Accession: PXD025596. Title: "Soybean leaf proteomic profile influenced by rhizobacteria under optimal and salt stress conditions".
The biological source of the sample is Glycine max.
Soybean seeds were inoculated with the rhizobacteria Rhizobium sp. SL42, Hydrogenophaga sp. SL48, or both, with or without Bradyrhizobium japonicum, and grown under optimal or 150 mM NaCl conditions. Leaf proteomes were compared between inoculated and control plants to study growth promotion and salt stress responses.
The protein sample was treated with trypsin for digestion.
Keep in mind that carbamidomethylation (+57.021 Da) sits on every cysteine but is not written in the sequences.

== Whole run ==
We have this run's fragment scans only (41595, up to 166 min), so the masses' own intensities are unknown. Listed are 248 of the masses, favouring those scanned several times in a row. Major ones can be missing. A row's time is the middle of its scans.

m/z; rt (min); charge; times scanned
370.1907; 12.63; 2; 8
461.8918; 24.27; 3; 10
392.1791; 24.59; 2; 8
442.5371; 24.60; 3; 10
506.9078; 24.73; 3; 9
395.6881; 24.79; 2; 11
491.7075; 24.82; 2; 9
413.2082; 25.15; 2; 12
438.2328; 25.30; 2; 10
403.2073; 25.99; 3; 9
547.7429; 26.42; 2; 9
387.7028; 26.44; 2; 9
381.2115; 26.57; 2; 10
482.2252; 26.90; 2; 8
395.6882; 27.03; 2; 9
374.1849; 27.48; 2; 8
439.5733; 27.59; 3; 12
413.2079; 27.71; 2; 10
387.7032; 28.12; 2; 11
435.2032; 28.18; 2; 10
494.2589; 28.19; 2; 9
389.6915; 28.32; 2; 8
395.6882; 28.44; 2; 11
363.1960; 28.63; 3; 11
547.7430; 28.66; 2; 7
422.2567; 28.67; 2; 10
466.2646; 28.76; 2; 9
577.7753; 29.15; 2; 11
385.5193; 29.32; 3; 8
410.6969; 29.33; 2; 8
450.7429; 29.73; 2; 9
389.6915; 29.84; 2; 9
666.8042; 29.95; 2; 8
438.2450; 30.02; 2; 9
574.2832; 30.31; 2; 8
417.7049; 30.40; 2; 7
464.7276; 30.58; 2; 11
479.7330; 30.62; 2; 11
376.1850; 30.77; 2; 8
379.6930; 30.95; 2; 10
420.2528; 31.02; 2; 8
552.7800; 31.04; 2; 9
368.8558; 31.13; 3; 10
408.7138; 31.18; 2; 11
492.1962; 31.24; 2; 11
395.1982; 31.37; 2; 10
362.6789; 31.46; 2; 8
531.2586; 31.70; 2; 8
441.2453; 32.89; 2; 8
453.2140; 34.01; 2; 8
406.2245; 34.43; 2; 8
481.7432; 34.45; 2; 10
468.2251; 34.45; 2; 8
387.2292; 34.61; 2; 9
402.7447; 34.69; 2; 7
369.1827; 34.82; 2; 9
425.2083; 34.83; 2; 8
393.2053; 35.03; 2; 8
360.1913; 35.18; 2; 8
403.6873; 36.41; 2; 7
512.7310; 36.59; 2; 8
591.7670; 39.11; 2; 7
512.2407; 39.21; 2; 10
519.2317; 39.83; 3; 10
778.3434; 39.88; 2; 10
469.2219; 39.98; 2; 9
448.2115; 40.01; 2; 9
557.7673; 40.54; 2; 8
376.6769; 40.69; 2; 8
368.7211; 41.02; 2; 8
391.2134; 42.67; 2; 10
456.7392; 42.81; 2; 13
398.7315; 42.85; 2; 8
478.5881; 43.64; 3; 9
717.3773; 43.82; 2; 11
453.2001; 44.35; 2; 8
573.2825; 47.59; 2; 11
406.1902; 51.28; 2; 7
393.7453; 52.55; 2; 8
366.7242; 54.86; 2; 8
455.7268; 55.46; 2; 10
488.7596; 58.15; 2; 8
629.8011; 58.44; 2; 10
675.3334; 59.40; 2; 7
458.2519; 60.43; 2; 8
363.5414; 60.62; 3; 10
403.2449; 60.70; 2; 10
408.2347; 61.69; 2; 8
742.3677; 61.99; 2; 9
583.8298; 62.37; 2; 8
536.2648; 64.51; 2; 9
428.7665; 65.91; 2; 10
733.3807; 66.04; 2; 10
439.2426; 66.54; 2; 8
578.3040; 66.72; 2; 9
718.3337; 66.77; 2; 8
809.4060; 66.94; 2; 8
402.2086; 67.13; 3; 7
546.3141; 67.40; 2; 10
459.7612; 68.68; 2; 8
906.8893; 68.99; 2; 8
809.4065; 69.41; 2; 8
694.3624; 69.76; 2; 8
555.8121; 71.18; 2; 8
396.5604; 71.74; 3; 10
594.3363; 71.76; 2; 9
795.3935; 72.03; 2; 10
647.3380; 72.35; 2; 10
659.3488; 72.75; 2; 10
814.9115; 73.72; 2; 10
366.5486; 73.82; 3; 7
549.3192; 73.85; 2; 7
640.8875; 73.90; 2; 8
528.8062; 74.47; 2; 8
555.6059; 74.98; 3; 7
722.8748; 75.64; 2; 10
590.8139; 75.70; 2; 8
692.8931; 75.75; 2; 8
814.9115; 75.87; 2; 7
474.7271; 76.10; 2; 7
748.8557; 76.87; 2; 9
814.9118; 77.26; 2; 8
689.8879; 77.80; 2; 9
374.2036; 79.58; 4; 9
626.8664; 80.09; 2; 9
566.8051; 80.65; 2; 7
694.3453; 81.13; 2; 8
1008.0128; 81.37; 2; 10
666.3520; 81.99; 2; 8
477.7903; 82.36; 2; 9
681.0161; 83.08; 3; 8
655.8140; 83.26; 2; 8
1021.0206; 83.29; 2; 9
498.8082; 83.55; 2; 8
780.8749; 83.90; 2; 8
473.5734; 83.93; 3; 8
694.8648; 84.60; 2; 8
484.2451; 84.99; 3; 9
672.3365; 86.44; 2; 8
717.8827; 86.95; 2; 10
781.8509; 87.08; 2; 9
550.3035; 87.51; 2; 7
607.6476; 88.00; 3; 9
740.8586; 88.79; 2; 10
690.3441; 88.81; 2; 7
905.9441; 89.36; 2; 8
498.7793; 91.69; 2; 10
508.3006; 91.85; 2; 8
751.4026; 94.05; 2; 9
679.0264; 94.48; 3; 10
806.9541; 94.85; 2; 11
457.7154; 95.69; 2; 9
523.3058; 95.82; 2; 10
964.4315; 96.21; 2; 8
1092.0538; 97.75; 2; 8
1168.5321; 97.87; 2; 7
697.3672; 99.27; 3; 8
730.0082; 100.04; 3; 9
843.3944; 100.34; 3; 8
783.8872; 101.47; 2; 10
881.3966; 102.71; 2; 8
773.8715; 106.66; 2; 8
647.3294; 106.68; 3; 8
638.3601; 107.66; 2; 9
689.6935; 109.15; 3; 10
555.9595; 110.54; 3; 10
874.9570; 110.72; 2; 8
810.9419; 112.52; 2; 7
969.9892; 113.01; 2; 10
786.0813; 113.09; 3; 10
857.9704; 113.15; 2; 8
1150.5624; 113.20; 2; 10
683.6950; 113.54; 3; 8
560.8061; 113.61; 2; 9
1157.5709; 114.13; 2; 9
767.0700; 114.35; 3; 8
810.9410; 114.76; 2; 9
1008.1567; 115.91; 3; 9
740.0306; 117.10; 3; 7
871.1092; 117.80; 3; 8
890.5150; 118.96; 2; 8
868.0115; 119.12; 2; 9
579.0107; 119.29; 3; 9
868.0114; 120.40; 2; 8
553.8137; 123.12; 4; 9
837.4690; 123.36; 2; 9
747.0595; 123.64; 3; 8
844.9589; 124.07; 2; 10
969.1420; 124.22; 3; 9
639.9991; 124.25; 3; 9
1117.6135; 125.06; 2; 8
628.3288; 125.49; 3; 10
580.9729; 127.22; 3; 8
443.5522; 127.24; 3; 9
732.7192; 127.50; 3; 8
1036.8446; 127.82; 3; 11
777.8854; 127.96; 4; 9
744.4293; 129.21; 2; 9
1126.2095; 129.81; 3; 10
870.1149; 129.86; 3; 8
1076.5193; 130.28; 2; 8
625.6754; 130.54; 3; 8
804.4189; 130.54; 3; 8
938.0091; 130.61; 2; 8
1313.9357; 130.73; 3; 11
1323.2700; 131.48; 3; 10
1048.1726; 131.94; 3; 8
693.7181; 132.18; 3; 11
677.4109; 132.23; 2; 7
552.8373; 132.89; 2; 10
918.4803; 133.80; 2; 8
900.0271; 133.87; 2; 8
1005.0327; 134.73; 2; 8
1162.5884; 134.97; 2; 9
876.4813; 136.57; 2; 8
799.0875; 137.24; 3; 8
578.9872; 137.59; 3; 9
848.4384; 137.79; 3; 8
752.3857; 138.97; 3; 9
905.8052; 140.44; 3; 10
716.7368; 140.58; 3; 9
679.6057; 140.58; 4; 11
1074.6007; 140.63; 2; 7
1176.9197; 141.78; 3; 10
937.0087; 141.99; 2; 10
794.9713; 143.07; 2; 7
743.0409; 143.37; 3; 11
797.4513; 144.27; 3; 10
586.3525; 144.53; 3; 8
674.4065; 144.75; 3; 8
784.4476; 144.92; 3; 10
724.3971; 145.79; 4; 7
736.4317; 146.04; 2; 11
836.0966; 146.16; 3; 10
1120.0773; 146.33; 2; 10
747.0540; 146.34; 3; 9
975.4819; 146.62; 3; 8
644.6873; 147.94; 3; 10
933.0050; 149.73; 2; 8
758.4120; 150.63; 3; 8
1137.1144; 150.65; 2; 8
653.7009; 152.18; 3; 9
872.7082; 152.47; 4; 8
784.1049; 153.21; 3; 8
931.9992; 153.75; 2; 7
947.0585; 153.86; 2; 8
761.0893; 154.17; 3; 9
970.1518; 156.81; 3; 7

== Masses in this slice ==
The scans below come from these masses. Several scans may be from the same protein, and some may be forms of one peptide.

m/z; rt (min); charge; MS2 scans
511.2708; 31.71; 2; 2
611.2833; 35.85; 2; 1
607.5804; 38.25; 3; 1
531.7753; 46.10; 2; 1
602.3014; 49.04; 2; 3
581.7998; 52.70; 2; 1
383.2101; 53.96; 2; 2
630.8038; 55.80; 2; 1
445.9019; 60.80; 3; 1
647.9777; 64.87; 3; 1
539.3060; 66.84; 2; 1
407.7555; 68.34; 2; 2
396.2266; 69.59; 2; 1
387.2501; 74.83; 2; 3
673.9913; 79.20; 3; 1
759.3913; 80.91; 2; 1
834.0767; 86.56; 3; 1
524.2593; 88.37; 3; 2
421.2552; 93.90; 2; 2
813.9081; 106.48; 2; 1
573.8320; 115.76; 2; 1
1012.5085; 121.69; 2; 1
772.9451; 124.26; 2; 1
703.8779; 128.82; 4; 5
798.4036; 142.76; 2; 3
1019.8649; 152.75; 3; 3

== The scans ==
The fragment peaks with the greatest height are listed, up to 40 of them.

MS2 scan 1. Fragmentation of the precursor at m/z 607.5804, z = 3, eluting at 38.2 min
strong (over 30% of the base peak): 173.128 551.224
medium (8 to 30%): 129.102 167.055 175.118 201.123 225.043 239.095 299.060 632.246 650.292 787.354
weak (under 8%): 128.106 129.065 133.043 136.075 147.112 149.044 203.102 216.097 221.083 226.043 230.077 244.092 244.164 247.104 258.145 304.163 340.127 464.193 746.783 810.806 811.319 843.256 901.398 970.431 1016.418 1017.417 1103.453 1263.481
Matches:
1) TVGAGGDCSDNHVSCER (prob. 99%)
Protein: procollagen-proline 4-dioxygenase (LOC100796794, I1KN53)
Fragment matches:
| m/z | ion |
|---|---|
| 129.065 | internal GA |
| 133.043 | C(cam) immonium |
| 173.128 | a2 |
| 175.118 | y1 |
| 201.123 | b2 |
| 230.077 | internal DN |
| 258.145 | b3 |
| 304.163 | y2 |
| 464.193 | y3 |
| 551.224 | y4 |
| 632.246 | y10++ |
| 650.292 | y5 |
| 746.783 | y13++ |
| 787.354 | y6 |
| 810.806 | y15++ |
| 901.398 | y7 |
| 1016.418 | y8 |
| 1017.417 | y8 isotope |
| 1103.453 | y9 |
| 1263.481 | y10 |

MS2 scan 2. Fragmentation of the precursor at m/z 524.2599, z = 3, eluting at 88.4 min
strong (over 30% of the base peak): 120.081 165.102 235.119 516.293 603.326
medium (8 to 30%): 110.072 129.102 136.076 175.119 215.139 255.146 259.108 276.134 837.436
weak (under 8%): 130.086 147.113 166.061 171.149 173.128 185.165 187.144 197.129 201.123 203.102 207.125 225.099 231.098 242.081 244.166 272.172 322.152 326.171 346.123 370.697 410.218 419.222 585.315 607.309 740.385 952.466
Matches:
1) FQLTEDPHSPFPR (prob. 99%)
Protein: Nucleoside phosphorylase domain-containing protein (GLYMA_06G005600, I1K708)
Fragment matches:
| m/z | ion |
|---|---|
| 110.072 | H immonium |
| 120.081 | F immonium |
| 175.119 | y1 |
| 187.144 | internal LT-CO |
| 197.129 | internal LT-H2O |
| 203.102 | internal TE-CO |
| 207.125 | internal PH-CO |
| 215.139 | internal LT |
| 225.099 | internal HS |
| 231.098 | internal TE |
| 235.119 | internal PH |
| 255.146 | y2-NH3 |
| 259.108 | b2-NH3 |
| 272.172 | y2 |
| 276.134 | b2 |
| 322.152 | internal PHS |
| 346.123 | internal TED |
| 370.697 | y6++ |
| 410.218 | y7-H2O++ |
| 419.222 | y7++ |
| 516.293 | y4 |
| 585.315 | y5-H2O |
| 603.326 | y5 |
| 740.385 | y6 |
| 837.436 | y7 |
| 952.466 | y8 |

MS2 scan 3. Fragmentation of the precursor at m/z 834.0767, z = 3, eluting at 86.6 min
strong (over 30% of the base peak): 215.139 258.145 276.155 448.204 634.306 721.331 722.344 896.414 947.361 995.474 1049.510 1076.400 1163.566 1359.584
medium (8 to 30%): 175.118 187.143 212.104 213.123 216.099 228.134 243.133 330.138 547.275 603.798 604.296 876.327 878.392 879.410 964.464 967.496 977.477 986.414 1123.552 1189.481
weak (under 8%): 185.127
Matches:
1) ELGTAHSAEVQTLNSQISSVGDEK (prob. 90%)
Protein: WIT1/2 N-terminal helical bundle domain-containing protein (LOC100801514, I1LIN2)
Fragment matches:
| m/z | ion |
|---|---|
| 215.139 | a2 |
| 216.099 | internal SQ |
| 228.134 | internal VQ |
| 243.133 | b2 |
| 258.145 | y2-H2O |
| 276.155 | y2 |
| 330.138 | internal NSQ |
| 448.204 | y4 |
| 547.275 | y5 |
| 603.798 | b12-H2O++ |
| 604.296 | b12-H2O++ isotope |
| 634.306 | y6 |
| 721.331 | y7 |
| 878.392 | b9-H2O |
| 896.414 | b9 |
| 977.477 | b19++ |
| 995.474 | b10 |
| 1049.510 | y10 |
| 1123.552 | b11 |
| 1163.566 | y11 |

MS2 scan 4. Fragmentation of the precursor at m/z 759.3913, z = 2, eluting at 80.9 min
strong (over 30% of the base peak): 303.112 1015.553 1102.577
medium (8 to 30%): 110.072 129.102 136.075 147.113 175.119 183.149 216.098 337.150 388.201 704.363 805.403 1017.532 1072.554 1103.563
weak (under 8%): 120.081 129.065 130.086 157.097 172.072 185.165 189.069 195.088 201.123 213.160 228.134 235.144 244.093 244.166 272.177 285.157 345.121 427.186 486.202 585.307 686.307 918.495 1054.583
Matches:
1) MGNLSPLTGSSGQIR (prob. 99%)
Protein: Peroxidase (LOC100815142, I1L739)
Fragment matches:
| m/z | ion |
|---|---|
| 172.072 | internal GN |
| 175.119 | y1 |
| 189.069 | b2 |
| 201.123 | internal LS |
| 228.134 | internal NL |
| 285.157 | internal GNL |
| 303.112 | b3 |
| 486.202 | b5-NH3 |
| 704.363 | y7 |
| 805.403 | y8 |
| 918.495 | y9 |
| 1015.553 | y10 |
| 1102.577 | y11 |

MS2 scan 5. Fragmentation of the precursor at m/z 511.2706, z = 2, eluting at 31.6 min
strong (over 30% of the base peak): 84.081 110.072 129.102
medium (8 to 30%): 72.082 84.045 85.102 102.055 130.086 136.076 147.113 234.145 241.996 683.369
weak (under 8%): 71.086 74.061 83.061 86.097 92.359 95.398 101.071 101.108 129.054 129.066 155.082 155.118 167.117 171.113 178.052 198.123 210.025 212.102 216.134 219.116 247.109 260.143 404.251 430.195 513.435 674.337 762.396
Matches:
1) KMTQEAVSK (prob. 99%)
Protein: Mitochondrial import receptor subunit TOM20 (LOC100819858, C6TMM7)
Fragment matches:
| m/z | ion |
|---|---|
| 72.082 | V immonium |
| 74.061 | T immonium |
| 84.045 | E-H2O immonium |
| 84.081 | K-NH3 immonium |
| 101.071 | Q immonium |
| 101.108 | a1 |
| 102.055 | E immonium |
| 129.102 | y1-H2O |
| 130.086 | y1-NH3 |
| 147.113 | y1 |
| 216.134 | y2-H2O |
| 234.145 | y2 |
| 260.143 | b2 |
| 404.251 | y4 |
| 762.396 | y7 |

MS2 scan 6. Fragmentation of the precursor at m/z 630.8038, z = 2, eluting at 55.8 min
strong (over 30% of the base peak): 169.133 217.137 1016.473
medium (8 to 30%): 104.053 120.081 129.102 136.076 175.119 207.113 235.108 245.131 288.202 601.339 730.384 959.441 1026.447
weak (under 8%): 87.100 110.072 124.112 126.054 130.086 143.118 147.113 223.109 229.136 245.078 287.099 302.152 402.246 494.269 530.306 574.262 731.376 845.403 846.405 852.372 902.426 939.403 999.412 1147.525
Matches:
1) LMGGGDEAQNIR (prob. 99%)
Protein: Glycosyltransferase (GT4, I1KN68)
Fragment matches:
| m/z | ion |
|---|---|
| 104.053 | M immonium |
| 175.119 | y1 |
| 217.137 | a2 |
| 245.078 | internal DE |
| 245.131 | b2 |
| 287.099 | internal GGGD |
| 288.202 | y2 |
| 302.152 | b3 |
| 402.246 | y3 |
| 530.306 | y4 |
| 574.262 | y11++ |
| 601.339 | y5 |
| 730.384 | y6 |
| 845.403 | y7 |
| 902.426 | y8 |
| 959.441 | y9 |
| 1016.473 | y10 |
| 1147.525 | y11 |

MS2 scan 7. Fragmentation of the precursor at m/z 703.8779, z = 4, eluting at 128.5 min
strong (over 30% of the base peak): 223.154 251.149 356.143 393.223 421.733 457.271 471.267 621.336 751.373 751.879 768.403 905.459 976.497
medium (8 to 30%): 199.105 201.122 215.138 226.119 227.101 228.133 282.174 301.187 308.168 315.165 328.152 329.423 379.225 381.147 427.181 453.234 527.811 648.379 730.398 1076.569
Matches:
1) HILNLGHGVLVGTPEEAVAHFFEVAR (prob. 90%)
Protein: Uroporphyrinogen decarboxylase (LOC100807032, K7LWH0)
Fragment matches:
| m/z | ion |
|---|---|
| 199.105 | internal TP |
| 223.154 | a2 |
| 227.101 | internal PE |
| 228.133 | internal LN |
| 251.149 | b2 |
| 308.168 | internal LGH |
| 328.152 | internal TPE |
| 356.143 | internal PEE |
| 393.223 | b7++ |
| 421.733 | b8++ |
| 427.181 | internal PEEA |
| 453.234 | y7++ |
| 471.267 | b9++ |
| 527.811 | b10++ |
| 621.336 | y5 |
| 648.379 | b6 |
| 751.373 | y13++ |
| 751.879 | y13++ isotope |
| 768.403 | y6 |
| 905.459 | y7 |
| 976.497 | y8 |

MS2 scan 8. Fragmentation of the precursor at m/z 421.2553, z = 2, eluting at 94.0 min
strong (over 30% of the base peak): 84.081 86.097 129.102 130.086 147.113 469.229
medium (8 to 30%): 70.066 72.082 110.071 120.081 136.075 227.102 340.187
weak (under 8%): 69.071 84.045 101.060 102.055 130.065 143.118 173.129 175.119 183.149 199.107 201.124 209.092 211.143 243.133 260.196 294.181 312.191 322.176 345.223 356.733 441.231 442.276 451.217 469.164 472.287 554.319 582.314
Matches:
1) LPEEILK (prob. 70%)
2) EELPLLK (prob. 10%)
Protein: SET domain-containing protein (LOC100815409, I1LRT6), if the peptide is right
Fragment matches, taking the likeliest candidate:
| m/z | ion |
|---|---|
| 70.066 | P immonium |
| 84.045 | E-H2O immonium |
| 84.081 | K-NH3 immonium |
| 86.097 | L/I immonium |
| 102.055 | E immonium |
| 129.102 | y1-H2O |
| 130.086 | y1-NH3 |
| 147.113 | y1 |
| 183.149 | a2 |
| 199.107 | internal PE-CO |
| 209.092 | internal PE-H2O |
| 211.143 | b2 |
| 227.102 | internal PE |
| 243.133 | internal EI |
| 260.196 | y2 |
| 312.191 | a3 |
| 322.176 | b3-H2O |
| 340.187 | b3 |
| 441.231 | a4 |
| 451.217 | b4-H2O |
| 469.229 | b4 |
| 554.319 | a5 |
| 582.314 | b5 |

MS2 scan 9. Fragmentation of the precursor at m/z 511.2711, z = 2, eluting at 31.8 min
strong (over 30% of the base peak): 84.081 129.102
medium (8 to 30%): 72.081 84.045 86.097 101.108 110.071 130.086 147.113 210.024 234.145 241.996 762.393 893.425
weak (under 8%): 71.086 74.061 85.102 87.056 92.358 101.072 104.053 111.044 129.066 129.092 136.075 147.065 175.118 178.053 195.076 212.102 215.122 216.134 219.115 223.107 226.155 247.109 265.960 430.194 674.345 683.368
Same precursor as scan 5 and at about the same time. Shared peaks include that scan's y1, y2 and y7.
Matches:
1) KMTQEAVSK (prob. 98%)
Protein: Mitochondrial import receptor subunit TOM20 (LOC100819858, C6TMM7)
Fragment matches:
| m/z | ion |
|---|---|
| 72.081 | V immonium |
| 74.061 | T immonium |
| 84.045 | E-H2O immonium |
| 84.081 | K-NH3 immonium |
| 101.072 | Q immonium |
| 101.108 | a1 |
| 104.053 | M immonium |
| 129.102 | y1-H2O |
| 130.086 | y1-NH3 |
| 147.113 | y1 |
| 216.134 | y2-H2O |
| 234.145 | y2 |
| 430.194 | internal TQEA |
| 762.393 | y7 |
| 893.425 | y8 |

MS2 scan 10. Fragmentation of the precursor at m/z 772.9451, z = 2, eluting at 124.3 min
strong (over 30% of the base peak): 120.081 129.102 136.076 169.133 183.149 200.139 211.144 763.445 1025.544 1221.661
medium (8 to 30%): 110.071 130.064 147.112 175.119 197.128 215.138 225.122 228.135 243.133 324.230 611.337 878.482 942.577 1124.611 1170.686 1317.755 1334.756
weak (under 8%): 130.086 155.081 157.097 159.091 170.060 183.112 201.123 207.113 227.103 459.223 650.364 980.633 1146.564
Matches:
1) IPIPVFDLYGVGVR (prob. 99%)
Protein: Nucleoside phosphorylase domain-containing protein (GLYMA_06G005600, I1K708)
Fragment matches:
| m/z | ion |
|---|---|
| 120.081 | F immonium |
| 129.102 | internal GV-CO |
| 136.076 | Y immonium |
| 157.097 | internal GV |
| 169.133 | internal PV-CO |
| 175.119 | y1 |
| 183.149 | a2 |
| 197.128 | internal PV |
| 211.144 | b2 |
| 324.230 | b3 |
| 459.223 | internal PVFD |
| 611.337 | y11++ |
| 650.364 | y6 |
| 763.445 | y7 |
| 878.482 | y8 |
| 1025.544 | y9 |
| 1124.611 | y10 |
| 1221.661 | y11 |
| 1334.756 | y12 |

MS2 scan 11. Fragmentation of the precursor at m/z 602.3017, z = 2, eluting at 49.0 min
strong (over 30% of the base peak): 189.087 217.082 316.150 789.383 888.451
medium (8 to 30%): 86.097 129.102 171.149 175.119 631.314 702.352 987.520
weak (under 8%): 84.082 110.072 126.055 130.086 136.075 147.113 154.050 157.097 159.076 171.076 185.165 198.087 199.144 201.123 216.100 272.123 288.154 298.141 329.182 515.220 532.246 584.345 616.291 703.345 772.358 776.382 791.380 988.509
Matches:
1) SEVVSAVNNER (prob. 99%)
Protein: Peroxidase (LOC100815142, I1L739)
Fragment matches:
| m/z | ion |
|---|---|
| 159.076 | internal SA |
| 171.149 | internal VV-CO |
| 175.119 | y1 |
| 189.087 | a2 |
| 199.144 | internal VV |
| 217.082 | b2 |
| 288.154 | a3 |
| 298.141 | b3-H2O |
| 316.150 | b3 |
| 515.220 | y4-NH3 |
| 532.246 | y4 |
| 631.314 | y5 |
| 702.352 | y6 |
| 772.358 | y7-NH3 |
| 789.383 | y7 |
| 888.451 | y8 |
| 987.520 | y9 |

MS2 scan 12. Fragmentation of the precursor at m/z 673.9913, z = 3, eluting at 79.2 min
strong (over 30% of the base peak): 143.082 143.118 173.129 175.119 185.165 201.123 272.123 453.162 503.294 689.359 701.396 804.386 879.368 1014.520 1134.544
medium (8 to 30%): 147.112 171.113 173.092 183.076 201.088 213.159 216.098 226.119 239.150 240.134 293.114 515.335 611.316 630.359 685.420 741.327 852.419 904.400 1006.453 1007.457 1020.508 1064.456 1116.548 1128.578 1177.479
Matches:
1) AAEAEYEKNPLDADNLTR (prob. 90%)
Protein: Mitochondrial import receptor subunit TOM20 (LOC100819858, C6TMM7)
Fragment matches:
| m/z | ion |
|---|---|
| 143.082 | b2 |
| 175.119 | y1 |
| 272.123 | b3 |
| 503.294 | y4 |
| 689.359 | y6 |
| 804.386 | y7 |
| 1006.453 | b9 |
| 1007.457 | b9 isotope |
| 1014.520 | y9 |
| 1128.578 | y10 |

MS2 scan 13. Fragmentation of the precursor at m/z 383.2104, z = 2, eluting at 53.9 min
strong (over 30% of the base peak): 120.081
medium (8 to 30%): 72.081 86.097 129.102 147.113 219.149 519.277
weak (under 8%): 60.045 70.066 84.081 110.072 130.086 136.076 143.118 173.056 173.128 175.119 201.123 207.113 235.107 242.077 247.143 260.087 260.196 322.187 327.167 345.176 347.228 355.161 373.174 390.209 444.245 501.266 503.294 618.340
Matches:
1) FVGDSLK (prob. 85%)
Protein: Uroporphyrinogen decarboxylase (LOC100807032, K7LWH0)
Fragment matches:
| m/z | ion |
|---|---|
| 60.045 | S immonium |
| 72.081 | V immonium |
| 84.081 | K-NH3 immonium |
| 86.097 | L/I immonium |
| 120.081 | F immonium |
| 129.102 | y1-H2O |
| 130.086 | y1-NH3 |
| 147.113 | y1 |
| 173.056 | internal GD |
| 173.128 | internal SL-CO |
| 201.123 | internal SL |
| 219.149 | a2 |
| 242.077 | internal GDS-H2O |
| 247.143 | b2 |
| 260.087 | internal GDS |
| 260.196 | y2 |
| 347.228 | y3 |
| 373.174 | internal GDSL |
| 444.245 | y4-H2O |
| 501.266 | y5-H2O |
| 519.277 | y5 |
| 618.340 | y6 |

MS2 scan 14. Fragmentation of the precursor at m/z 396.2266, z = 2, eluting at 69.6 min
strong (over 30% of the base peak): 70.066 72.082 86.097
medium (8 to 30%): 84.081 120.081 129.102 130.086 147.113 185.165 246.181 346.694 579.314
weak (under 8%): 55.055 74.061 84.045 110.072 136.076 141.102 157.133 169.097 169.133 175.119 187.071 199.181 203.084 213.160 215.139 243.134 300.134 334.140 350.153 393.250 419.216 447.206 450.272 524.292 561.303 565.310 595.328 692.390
Matches:
1) VPAMFVK (prob. 99%)
Protein: Nucleoside phosphorylase domain-containing protein (GLYMA_06G005600, I1K708)
Fragment matches:
| m/z | ion |
|---|---|
| 70.066 | P immonium |
| 72.082 | V immonium |
| 84.081 | K-NH3 immonium |
| 120.081 | F immonium |
| 129.102 | y1-H2O |
| 130.086 | y1-NH3 |
| 141.102 | internal PA-CO |
| 147.113 | y1 |
| 169.097 | internal PA |
| 169.133 | a2 |
| 203.084 | internal AM |
| 246.181 | y2 |
| 346.694 | y6++ |
| 350.153 | internal AMF |
| 393.250 | y3 |
| 447.206 | internal PAMF |
| 524.292 | y4 |
| 595.328 | y5 |

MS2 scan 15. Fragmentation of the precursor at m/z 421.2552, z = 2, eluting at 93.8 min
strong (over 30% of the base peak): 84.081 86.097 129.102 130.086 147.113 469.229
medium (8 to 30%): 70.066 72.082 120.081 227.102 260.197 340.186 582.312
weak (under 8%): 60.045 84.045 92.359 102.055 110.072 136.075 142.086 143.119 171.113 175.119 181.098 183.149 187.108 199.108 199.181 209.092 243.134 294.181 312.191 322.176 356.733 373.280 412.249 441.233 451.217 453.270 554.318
Matches:
1) LPEEILK (prob. 40%)
2) EELPLLK (prob. 25%)
Protein: SET domain-containing protein (LOC100815409, I1LRT6), if the peptide is right
Fragment matches, taking the likeliest candidate:
| m/z | ion |
|---|---|
| 70.066 | P immonium |
| 84.045 | E-H2O immonium |
| 84.081 | K-NH3 immonium |
| 86.097 | L/I immonium |
| 102.055 | E immonium |
| 129.102 | y1-H2O |
| 130.086 | y1-NH3 |
| 147.113 | y1 |
| 183.149 | a2 |
| 199.108 | internal PE-CO |
| 209.092 | internal PE-H2O |
| 227.102 | internal PE |
| 243.134 | internal EI |
| 260.197 | y2 |
| 312.191 | a3 |
| 322.176 | b3-H2O |
| 340.186 | b3 |
| 373.280 | y3 |
| 412.249 | parent-H2O++ |
| 441.233 | a4 |
| 451.217 | b4-H2O |
| 469.229 | b4 |
| 554.318 | a5 |
| 582.312 | b5 |

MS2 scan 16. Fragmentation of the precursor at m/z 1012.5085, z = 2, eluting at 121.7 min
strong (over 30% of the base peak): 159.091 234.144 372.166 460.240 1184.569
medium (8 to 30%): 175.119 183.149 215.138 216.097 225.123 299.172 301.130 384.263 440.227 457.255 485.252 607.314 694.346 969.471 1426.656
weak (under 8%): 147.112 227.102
Matches:
1) WGGALLELSQFQSFPESK (prob. 99%)
Protein: Mitochondrial import receptor subunit TOM20 (LOC100819858, C6TMM7)
Fragment matches:
| m/z | ion |
|---|---|
| 147.112 | y1 |
| 159.091 | W immonium |
| 216.097 | internal SQ |
| 227.102 | internal PE |
| 234.144 | y2 |
| 299.172 | internal GGAL |
| 301.130 | b3 |
| 372.166 | b4 |
| 457.255 | a5 |
| 460.240 | y4 |
| 485.252 | b5 |
| 607.314 | y5 |
| 694.346 | y6 |
| 969.471 | y8 |
| 1184.569 | y10 |

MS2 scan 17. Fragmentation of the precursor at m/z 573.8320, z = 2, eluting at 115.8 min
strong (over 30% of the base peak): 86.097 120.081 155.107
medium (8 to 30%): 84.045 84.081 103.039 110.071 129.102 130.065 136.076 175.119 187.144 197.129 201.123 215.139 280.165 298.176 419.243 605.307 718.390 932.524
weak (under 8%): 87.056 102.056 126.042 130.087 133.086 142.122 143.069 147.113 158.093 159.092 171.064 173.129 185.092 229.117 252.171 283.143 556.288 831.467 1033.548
Matches:
1) LTTLIADLMR (prob. 99%)
Protein: Glycosyltransferase (GT4, I1KN68)
Fragment matches:
| m/z | ion |
|---|---|
| 86.097 | L/I immonium |
| 158.093 | y1-NH3 |
| 175.119 | y1 |
| 187.144 | a2 |
| 197.129 | b2-H2O |
| 201.123 | internal DL-CO |
| 215.139 | b2 |
| 229.117 | internal DL |
| 298.176 | b3-H2O |
| 419.243 | y3 |
| 605.307 | y5 |
| 718.390 | y6 |
| 831.467 | y7 |
| 932.524 | y8 |

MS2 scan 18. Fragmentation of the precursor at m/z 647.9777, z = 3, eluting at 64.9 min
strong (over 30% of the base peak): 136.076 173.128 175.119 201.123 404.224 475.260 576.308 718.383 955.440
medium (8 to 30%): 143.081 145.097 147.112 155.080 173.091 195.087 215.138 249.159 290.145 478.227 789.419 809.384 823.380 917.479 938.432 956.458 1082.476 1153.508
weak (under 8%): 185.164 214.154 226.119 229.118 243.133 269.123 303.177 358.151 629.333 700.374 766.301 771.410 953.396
Matches:
1) SLEDLHNESGAAAATATQR (prob. 99%)
Protein: WIT1/2 N-terminal helical bundle domain-containing protein (LOC100801514, I1LIN2)
Fragment matches:
| m/z | ion |
|---|---|
| 143.081 | internal AA |
| 145.097 | internal AT-CO |
| 155.080 | internal AT-H2O |
| 173.091 | internal AT |
| 173.128 | a2 |
| 175.119 | y1 |
| 201.123 | b2 |
| 215.138 | internal LE-CO |
| 229.118 | internal DL |
| 243.133 | internal LE |
| 303.177 | y2 |
| 404.224 | y3 |
| 475.260 | y4 |
| 576.308 | y5 |
| 629.333 | y6-H2O |
| 700.374 | y7-H2O |
| 718.383 | y7 |
| 771.410 | y8-H2O |
| 789.419 | y8 |
| 809.384 | b7 |
| 917.479 | y10 |
| 1082.476 | b10 |
| 1153.508 | b11 |

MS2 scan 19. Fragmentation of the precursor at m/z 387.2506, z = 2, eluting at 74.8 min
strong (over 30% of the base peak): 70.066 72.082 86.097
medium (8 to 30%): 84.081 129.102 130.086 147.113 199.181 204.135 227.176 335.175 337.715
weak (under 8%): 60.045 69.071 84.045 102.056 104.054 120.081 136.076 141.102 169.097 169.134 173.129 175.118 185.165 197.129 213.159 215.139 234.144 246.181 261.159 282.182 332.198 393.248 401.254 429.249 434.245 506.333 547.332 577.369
Matches:
1) VPAIFVK (prob. 99%)
Protein: a variant or close relative of Nucleoside phosphorylase domain-containing protein (GLYMA_06G005600, I1K708)
Fragment matches:
| m/z | ion |
|---|---|
| 70.066 | P immonium |
| 72.082 | V immonium |
| 84.081 | K-NH3 immonium |
| 86.097 | L/I immonium |
| 120.081 | F immonium |
| 129.102 | y1-H2O |
| 130.086 | y1-NH3 |
| 141.102 | internal PA-CO |
| 147.113 | y1 |
| 169.097 | internal PA |
| 169.134 | a2 |
| 197.129 | b2 |
| 246.181 | y2 |
| 261.159 | internal IF |
| 282.182 | internal PAI |
| 332.198 | internal AIF |
| 337.715 | y6++ |
| 393.248 | y3 |
| 429.249 | internal PAIF |
| 506.333 | y4 |
| 577.369 | y5 |

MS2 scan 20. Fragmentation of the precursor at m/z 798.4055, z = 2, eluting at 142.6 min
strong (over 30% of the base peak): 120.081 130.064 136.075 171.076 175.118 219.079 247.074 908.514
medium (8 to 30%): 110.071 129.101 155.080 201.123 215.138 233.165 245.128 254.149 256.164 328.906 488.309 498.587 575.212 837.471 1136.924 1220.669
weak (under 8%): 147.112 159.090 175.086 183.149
Matches:
1) DMEGAAIAYVSDLLK (prob. 99%)
Protein: Nucleoside phosphorylase domain-containing protein (GLYMA_06G005600, I1K708)
Fragment matches:
| m/z | ion |
|---|---|
| 129.101 | y1-H2O |
| 136.075 | Y immonium |
| 147.112 | y1 |
| 219.079 | a2 |
| 247.074 | b2 |
| 256.164 | internal AAI |
| 488.309 | y4 |
| 575.212 | b6 |
| 837.471 | y7 |
| 908.514 | y8 |
| 1220.669 | y12 |

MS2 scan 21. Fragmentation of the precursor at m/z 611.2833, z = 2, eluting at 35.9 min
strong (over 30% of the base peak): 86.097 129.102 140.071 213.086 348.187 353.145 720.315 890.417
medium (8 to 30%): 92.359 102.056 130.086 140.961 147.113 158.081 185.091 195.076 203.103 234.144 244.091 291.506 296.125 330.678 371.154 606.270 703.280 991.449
Matches:
1) ETTGLNEENSK (prob. 99%)
Protein: WIT1/2 N-terminal helical bundle domain-containing protein (LOC100801514, I1LIN2)
Fragment matches:
| m/z | ion |
|---|---|
| 86.097 | L/I immonium |
| 102.056 | a1 |
| 129.102 | y1-H2O |
| 130.086 | y1-NH3 |
| 147.113 | y1 |
| 203.103 | a2 |
| 213.086 | b2-H2O |
| 234.144 | y2 |
| 244.091 | internal NE |
| 348.187 | y3 |
| 371.154 | b4-H2O |
| 606.270 | y5 |
| 703.280 | y6-NH3 |
| 720.315 | y6 |
| 890.417 | y8 |
| 991.449 | y9 |

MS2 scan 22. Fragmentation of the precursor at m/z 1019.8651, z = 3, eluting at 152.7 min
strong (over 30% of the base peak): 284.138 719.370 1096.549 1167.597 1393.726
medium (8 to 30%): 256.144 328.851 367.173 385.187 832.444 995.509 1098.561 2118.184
Matches:
1) QEVGGHAAVLGFVGAPWTIATYIVEGGTTR (prob. 60%)
Protein: Uroporphyrinogen decarboxylase (LOC100807032, K7LWH0), if the peptide is right
Fragment matches:
| m/z | ion |
|---|---|
| 256.144 | internal PW-CO |
| 284.138 | internal PW |
| 367.173 | b8-NH3++ |
| 385.187 | internal PWT |
| 719.370 | y7 |
| 832.444 | y8 |
| 995.509 | y9 |
| 1096.549 | y10 |
| 1167.597 | y11 |
| 1393.726 | b15 |

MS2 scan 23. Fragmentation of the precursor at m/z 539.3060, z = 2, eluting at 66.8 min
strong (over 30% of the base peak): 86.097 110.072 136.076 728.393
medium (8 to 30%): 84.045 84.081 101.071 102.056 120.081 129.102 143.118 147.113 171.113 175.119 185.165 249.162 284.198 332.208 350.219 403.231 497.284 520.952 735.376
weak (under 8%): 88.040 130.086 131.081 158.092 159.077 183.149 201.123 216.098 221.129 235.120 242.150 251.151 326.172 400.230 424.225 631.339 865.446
Matches:
1) VLHPIDLDR (prob. 99%)
Protein: Uroporphyrinogen decarboxylase (LOC100807032, K7LWH0)
Fragment matches:
| m/z | ion |
|---|---|
| 86.097 | L/I immonium |
| 88.040 | D immonium |
| 110.072 | H immonium |
| 158.092 | y1-NH3 |
| 175.119 | y1 |
| 185.165 | a2 |
| 235.120 | internal HP |
| 251.151 | internal LH |
| 326.172 | internal PID |
| 332.208 | b3-H2O |
| 350.219 | b3 |
| 403.231 | y3 |
| 424.225 | y7-H2O++ |
| 631.339 | y5 |
| 728.393 | y6 |
| 865.446 | y7 |

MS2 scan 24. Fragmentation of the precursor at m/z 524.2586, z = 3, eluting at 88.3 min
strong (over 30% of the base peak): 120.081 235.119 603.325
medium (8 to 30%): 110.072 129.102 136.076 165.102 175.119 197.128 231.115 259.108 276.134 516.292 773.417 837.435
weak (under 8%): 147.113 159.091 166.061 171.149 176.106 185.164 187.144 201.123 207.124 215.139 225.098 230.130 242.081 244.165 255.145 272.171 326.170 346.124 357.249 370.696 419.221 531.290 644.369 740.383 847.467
Same precursor as scan 2 and at about the same time. Shared peaks include that scan's y1, y2, y4, y5, y6, y6++, y7 and y7++.
Matches:
1) FQLTEDPHSPFPR (prob. 99%)
Protein: Nucleoside phosphorylase domain-containing protein (GLYMA_06G005600, I1K708)
Fragment matches:
| m/z | ion |
|---|---|
| 110.072 | H immonium |
| 120.081 | F immonium |
| 175.119 | y1 |
| 187.144 | internal LT-CO |
| 197.128 | internal LT-H2O |
| 207.124 | internal PH-CO |
| 215.139 | internal LT |
| 225.098 | internal HS |
| 235.119 | internal PH |
| 255.145 | y2-NH3 |
| 259.108 | b2-NH3 |
| 272.171 | y2 |
| 276.134 | b2 |
| 346.124 | internal TED |
| 370.696 | y6++ |
| 419.221 | y7++ |
| 516.292 | y4 |
| 603.325 | y5 |
| 740.383 | y6 |
| 837.435 | y7 |

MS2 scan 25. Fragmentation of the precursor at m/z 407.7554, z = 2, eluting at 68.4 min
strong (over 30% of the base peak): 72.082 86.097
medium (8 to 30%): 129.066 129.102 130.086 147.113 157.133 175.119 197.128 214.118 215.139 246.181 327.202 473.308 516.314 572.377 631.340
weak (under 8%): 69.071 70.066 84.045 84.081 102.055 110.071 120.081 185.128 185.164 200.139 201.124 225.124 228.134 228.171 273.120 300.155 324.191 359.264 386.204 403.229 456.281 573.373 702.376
Matches:
1) EIVNLVK (prob. 99%)
Protein: Uroporphyrinogen decarboxylase (LOC100807032, K7LWH0)
Fragment matches:
| m/z | ion |
|---|---|
| 72.082 | V immonium |
| 84.045 | E-H2O immonium |
| 84.081 | K-NH3 immonium |
| 86.097 | L/I immonium |
| 102.055 | a1 |
| 129.102 | y1-H2O |
| 130.086 | y1-NH3 |
| 147.113 | y1 |
| 200.139 | internal NL-CO |
| 214.118 | internal VN |
| 215.139 | a2 |
| 225.124 | b2-H2O |
| 228.134 | internal NL |
| 228.171 | y2-H2O |
| 246.181 | y2 |
| 324.191 | b3-H2O |
| 327.202 | internal IVN |
| 359.264 | y3 |
| 456.281 | y4-NH3 |
| 473.308 | y4 |
| 572.377 | y5 |
Likely also present: IADILDR (2+, m/z 408.23): y1 175.119, b2 185.128, b3 300.155, y3 403.229, y4 516.314, y5 631.340, y6 702.376

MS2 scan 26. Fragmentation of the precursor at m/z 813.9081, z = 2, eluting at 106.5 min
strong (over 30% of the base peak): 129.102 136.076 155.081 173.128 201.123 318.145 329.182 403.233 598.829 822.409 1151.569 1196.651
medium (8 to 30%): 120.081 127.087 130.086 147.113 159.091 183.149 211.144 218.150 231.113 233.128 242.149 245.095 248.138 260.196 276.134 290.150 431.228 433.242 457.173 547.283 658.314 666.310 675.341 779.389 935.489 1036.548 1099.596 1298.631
Matches:
1) SLQFDTLFQNNTAK (prob. 99%)
Protein: Uroporphyrinogen decarboxylase (LOC100807032, K7LWH0)
Fragment matches:
| m/z | ion |
|---|---|
| 120.081 | F immonium |
| 129.102 | y1-H2O |
| 130.086 | y1-NH3 |
| 147.113 | y1 |
| 173.128 | a2 |
| 201.123 | b2 |
| 218.150 | y2 |
| 242.149 | internal LQ |
| 248.138 | internal QF-CO |
| 276.134 | internal QF |
| 329.182 | b3 |
| 433.242 | y4 |
| 547.283 | y5 |
| 658.314 | y6-NH3 |
| 675.341 | y6 |
| 822.409 | y7 |
| 935.489 | y8 |
| 1036.548 | y9 |
| 1151.569 | y10 |
| 1298.631 | y11 |

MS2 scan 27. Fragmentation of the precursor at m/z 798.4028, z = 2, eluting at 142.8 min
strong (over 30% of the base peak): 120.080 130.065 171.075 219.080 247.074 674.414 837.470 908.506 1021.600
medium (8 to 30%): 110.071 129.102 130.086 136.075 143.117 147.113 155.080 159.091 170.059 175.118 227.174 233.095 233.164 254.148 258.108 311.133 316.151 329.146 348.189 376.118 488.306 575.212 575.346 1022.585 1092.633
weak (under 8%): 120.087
The same precursor as scan 20 and at about the same time. Recurring here: scan 20's b2, b6, y1, y4, y7 and y8.
Matches:
1) DMEGAAIAYVSDLLK (prob. 99%)
Protein: Nucleoside phosphorylase domain-containing protein (GLYMA_06G005600, I1K708)
Fragment matches:
| m/z | ion |
|---|---|
| 129.102 | y1-H2O |
| 130.086 | y1-NH3 |
| 136.075 | Y immonium |
| 147.113 | y1 |
| 219.080 | a2 |
| 227.174 | internal LL |
| 247.074 | b2 |
| 258.108 | internal EGA |
| 316.151 | internal SDL |
| 329.146 | internal EGAA |
| 348.189 | internal IAY |
| 376.118 | b3 |
| 488.306 | y4 |
| 575.212 | b6 |
| 575.346 | y5 |
| 674.414 | y6 |
| 837.470 | y7 |
| 908.506 | y8 |
| 1021.600 | y9 |
| 1092.633 | y10 |

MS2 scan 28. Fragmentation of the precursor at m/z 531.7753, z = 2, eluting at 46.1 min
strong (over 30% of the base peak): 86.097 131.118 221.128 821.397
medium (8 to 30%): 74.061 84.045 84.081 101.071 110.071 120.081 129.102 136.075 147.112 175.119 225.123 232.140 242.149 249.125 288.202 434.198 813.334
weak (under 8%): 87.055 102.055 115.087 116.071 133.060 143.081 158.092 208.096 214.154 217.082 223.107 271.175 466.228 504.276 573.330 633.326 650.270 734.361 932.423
Matches:
1) LQSTESELR (prob. 99%)
Protein: WIT1/2 N-terminal helical bundle domain-containing protein (LOC100801514, I1LIN2)
Fragment matches:
| m/z | ion |
|---|---|
| 74.061 | T immonium |
| 84.045 | E-H2O immonium |
| 86.097 | L/I immonium |
| 101.071 | Q immonium |
| 102.055 | E immonium |
| 158.092 | y1-NH3 |
| 175.119 | y1 |
| 214.154 | a2 |
| 217.082 | internal ES |
| 225.123 | b2-NH3 |
| 242.149 | b2 |
| 271.175 | y2-NH3 |
| 288.202 | y2 |
| 466.228 | y8-H2O++ |
| 504.276 | y4 |
| 734.361 | y6 |
| 821.397 | y7 |
| 932.423 | y8-NH3 |

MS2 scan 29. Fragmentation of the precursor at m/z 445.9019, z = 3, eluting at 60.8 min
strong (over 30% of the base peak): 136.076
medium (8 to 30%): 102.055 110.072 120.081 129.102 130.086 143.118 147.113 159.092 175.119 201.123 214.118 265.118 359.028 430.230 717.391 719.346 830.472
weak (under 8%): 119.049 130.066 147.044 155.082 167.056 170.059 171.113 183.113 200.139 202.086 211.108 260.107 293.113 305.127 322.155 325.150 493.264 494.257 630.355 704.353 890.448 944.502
Matches:
1) YEVNLSTRPEK (prob. 99%)
Protein: threonine--tRNA ligase (LOC100784904, I1NAJ0)
Fragment matches:
| m/z | ion |
|---|---|
| 102.055 | E immonium |
| 129.102 | y1-H2O |
| 130.066 | y2-NH3++ |
| 130.086 | y1-NH3 |
| 136.076 | Y immonium |
| 147.113 | y1 |
| 183.113 | internal LS-H2O |
| 201.123 | internal LS |
| 214.118 | internal VN |
| 265.118 | a2 |
| 293.113 | b2 |
| 630.355 | y5 |
| 717.391 | y6 |
| 830.472 | y7 |

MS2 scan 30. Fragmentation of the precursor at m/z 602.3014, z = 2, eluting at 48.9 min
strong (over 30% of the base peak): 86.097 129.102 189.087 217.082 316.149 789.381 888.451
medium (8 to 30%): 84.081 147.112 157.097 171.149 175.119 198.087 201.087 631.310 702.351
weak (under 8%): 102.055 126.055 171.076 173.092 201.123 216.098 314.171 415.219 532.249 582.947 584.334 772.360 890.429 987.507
Same precursor as scan 11 and at about the same time. The peaks in common include scan 11's b3, y1, y4, y5, y6, y7, y8 and y9.
Matches:
1) SEVVSAVNNER (prob. 99%)
Protein: Peroxidase (LOC100815142, I1L739)
Fragment matches:
| m/z | ion |
|---|---|
| 102.055 | E immonium |
| 175.119 | y1 |
| 189.087 | a2 |
| 217.082 | b2 |
| 316.149 | b3 |
| 415.219 | b4 |
| 532.249 | y4 |
| 631.310 | y5 |
| 702.351 | y6 |
| 772.360 | y7-NH3 |
| 789.381 | y7 |
| 888.451 | y8 |
| 987.507 | y9 |

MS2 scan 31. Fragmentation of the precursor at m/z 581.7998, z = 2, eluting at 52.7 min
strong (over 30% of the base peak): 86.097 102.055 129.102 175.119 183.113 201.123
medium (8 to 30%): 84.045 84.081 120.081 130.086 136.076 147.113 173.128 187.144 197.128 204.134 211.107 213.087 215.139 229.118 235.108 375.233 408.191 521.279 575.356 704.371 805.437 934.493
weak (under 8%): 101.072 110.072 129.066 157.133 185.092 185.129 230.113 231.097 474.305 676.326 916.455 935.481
Matches:
1) EVETETVTVR (prob. 99%)
Protein: threonine--tRNA ligase (LOC100784904, I1NAJ0)
Fragment matches:
| m/z | ion |
|---|---|
| 84.045 | E-H2O immonium |
| 102.055 | a1 |
| 175.119 | y1 |
| 201.123 | a2 |
| 211.107 | b2-H2O |
| 229.118 | b2 |
| 375.233 | y3 |
| 474.305 | y4 |
| 575.356 | y5 |
| 805.437 | y7 |
| 916.455 | y8-H2O |
| 934.493 | y8 |

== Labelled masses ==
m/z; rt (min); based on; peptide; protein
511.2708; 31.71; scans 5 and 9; KMTQEAVSK; Mitochondrial import receptor subunit TOM20 (C6TMM7)
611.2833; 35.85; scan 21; ETTGLNEENSK; WIT1/2 N-terminal helical bundle domain-containing protein (I1LIN2)
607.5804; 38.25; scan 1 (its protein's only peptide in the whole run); TVGAGGDCSDNHVSCER; procollagen-proline 4-dioxygenase (I1KN53) (rests on one peptide)
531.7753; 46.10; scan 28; LQSTESELR; WIT1/2 N-terminal helical bundle domain-containing protein (I1LIN2)
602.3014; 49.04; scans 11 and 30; SEVVSAVNNER; Peroxidase (I1L739)
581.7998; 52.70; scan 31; EVETETVTVR; threonine--tRNA ligase (I1NAJ0)
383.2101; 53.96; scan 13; FVGDSLK; Uroporphyrinogen decarboxylase (K7LWH0)
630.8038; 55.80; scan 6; LMGGGDEAQNIR; GT4
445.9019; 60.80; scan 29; YEVNLSTRPEK; threonine--tRNA ligase (I1NAJ0)
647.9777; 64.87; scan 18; SLEDLHNESGAAAATATQR; WIT1/2 N-terminal helical bundle domain-containing protein (I1LIN2)
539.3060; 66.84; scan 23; VLHPIDLDR; Uroporphyrinogen decarboxylase (K7LWH0)
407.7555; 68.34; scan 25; EIVNLVK; Uroporphyrinogen decarboxylase (K7LWH0)
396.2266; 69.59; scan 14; VPAMFVK; Nucleoside phosphorylase domain-containing protein (I1K708)
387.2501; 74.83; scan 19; VPAIFVK; a variant or close relative of Nucleoside phosphorylase domain-containing protein (I1K708)
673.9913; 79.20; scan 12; AAEAEYEKNPLDADNLTR; Mitochondrial import receptor subunit TOM20 (C6TMM7)
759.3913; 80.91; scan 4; MGNLSPLTGSSGQIR; Peroxidase (I1L739)
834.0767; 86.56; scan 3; ELGTAHSAEVQTLNSQISSVGDEK; WIT1/2 N-terminal helical bundle domain-containing protein (I1LIN2)
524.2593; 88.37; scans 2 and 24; FQLTEDPHSPFPR; Nucleoside phosphorylase domain-containing protein (I1K708)
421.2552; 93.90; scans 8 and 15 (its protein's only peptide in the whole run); LPEEILK (uncertain); SET domain-containing protein (I1LRT6), if the peptide is right (rests on one peptide)
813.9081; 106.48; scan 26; SLQFDTLFQNNTAK; Uroporphyrinogen decarboxylase (K7LWH0)
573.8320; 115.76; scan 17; LTTLIADLMR; GT4
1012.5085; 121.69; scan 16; WGGALLELSQFQSFPESK; Mitochondrial import receptor subunit TOM20 (C6TMM7)
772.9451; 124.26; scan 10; IPIPVFDLYGVGVR; Nucleoside phosphorylase domain-containing protein (I1K708)
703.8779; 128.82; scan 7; HILNLGHGVLVGTPEEAVAHFFEVAR; Uroporphyrinogen decarboxylase (K7LWH0)
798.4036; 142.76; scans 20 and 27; DMEGAAIAYVSDLLK; Nucleoside phosphorylase domain-containing protein (I1K708)
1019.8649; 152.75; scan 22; QEVGGHAAVLGFVGAPWTIATYIVEGGTTR (uncertain); Uroporphyrinogen decarboxylase (K7LWH0), if the peptide is right

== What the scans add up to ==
- Scans 2, 10, 14, 19, 20, 24 and 27: 5 peptides of Nucleoside phosphorylase domain-containing protein (GLYMA_06G005600, I1K708) or of its close relatives.
- Scans 3, 18, 21 and 28: 4 peptides of WIT1/2 N-terminal helical bundle domain-containing protein (LOC100801514, I1LIN2). These scans cover residues 448-466, 740-748, 1023-1033 and 1075-1098 of its 1357 residues.
- Scans 4, 11 and 30: 2 peptides of Peroxidase (LOC100815142, I1L739). These scans cover residues 68-78 and 321-335 of its 342 residues.
- Scans 5, 9, 12 and 16: 3 peptides of Mitochondrial import receptor subunit TOM20 (LOC100819858, C6TMM7). These scans cover residues 20-64 of its 210 residues.
- Scans 6 and 17: 2 peptides of Glycosyltransferase (GT4, I1KN68). These scans cover residues 424-435 and 459-468 of its 476 residues.
- Scans 7, 13, 23, 25 and 26: 5 peptides of Uroporphyrinogen decarboxylase (LOC100807032, K7LWH0). These scans cover residues 160-168, 171-177, 277-283 and 366-405 of its 411 residues. Scan 22 may belong here too.
- Scans 29 and 31: 2 peptides of threonine--tRNA ligase (LOC100784904, I1NAJ0). These scans cover residues 431-441 and 614-623 of its 652 residues.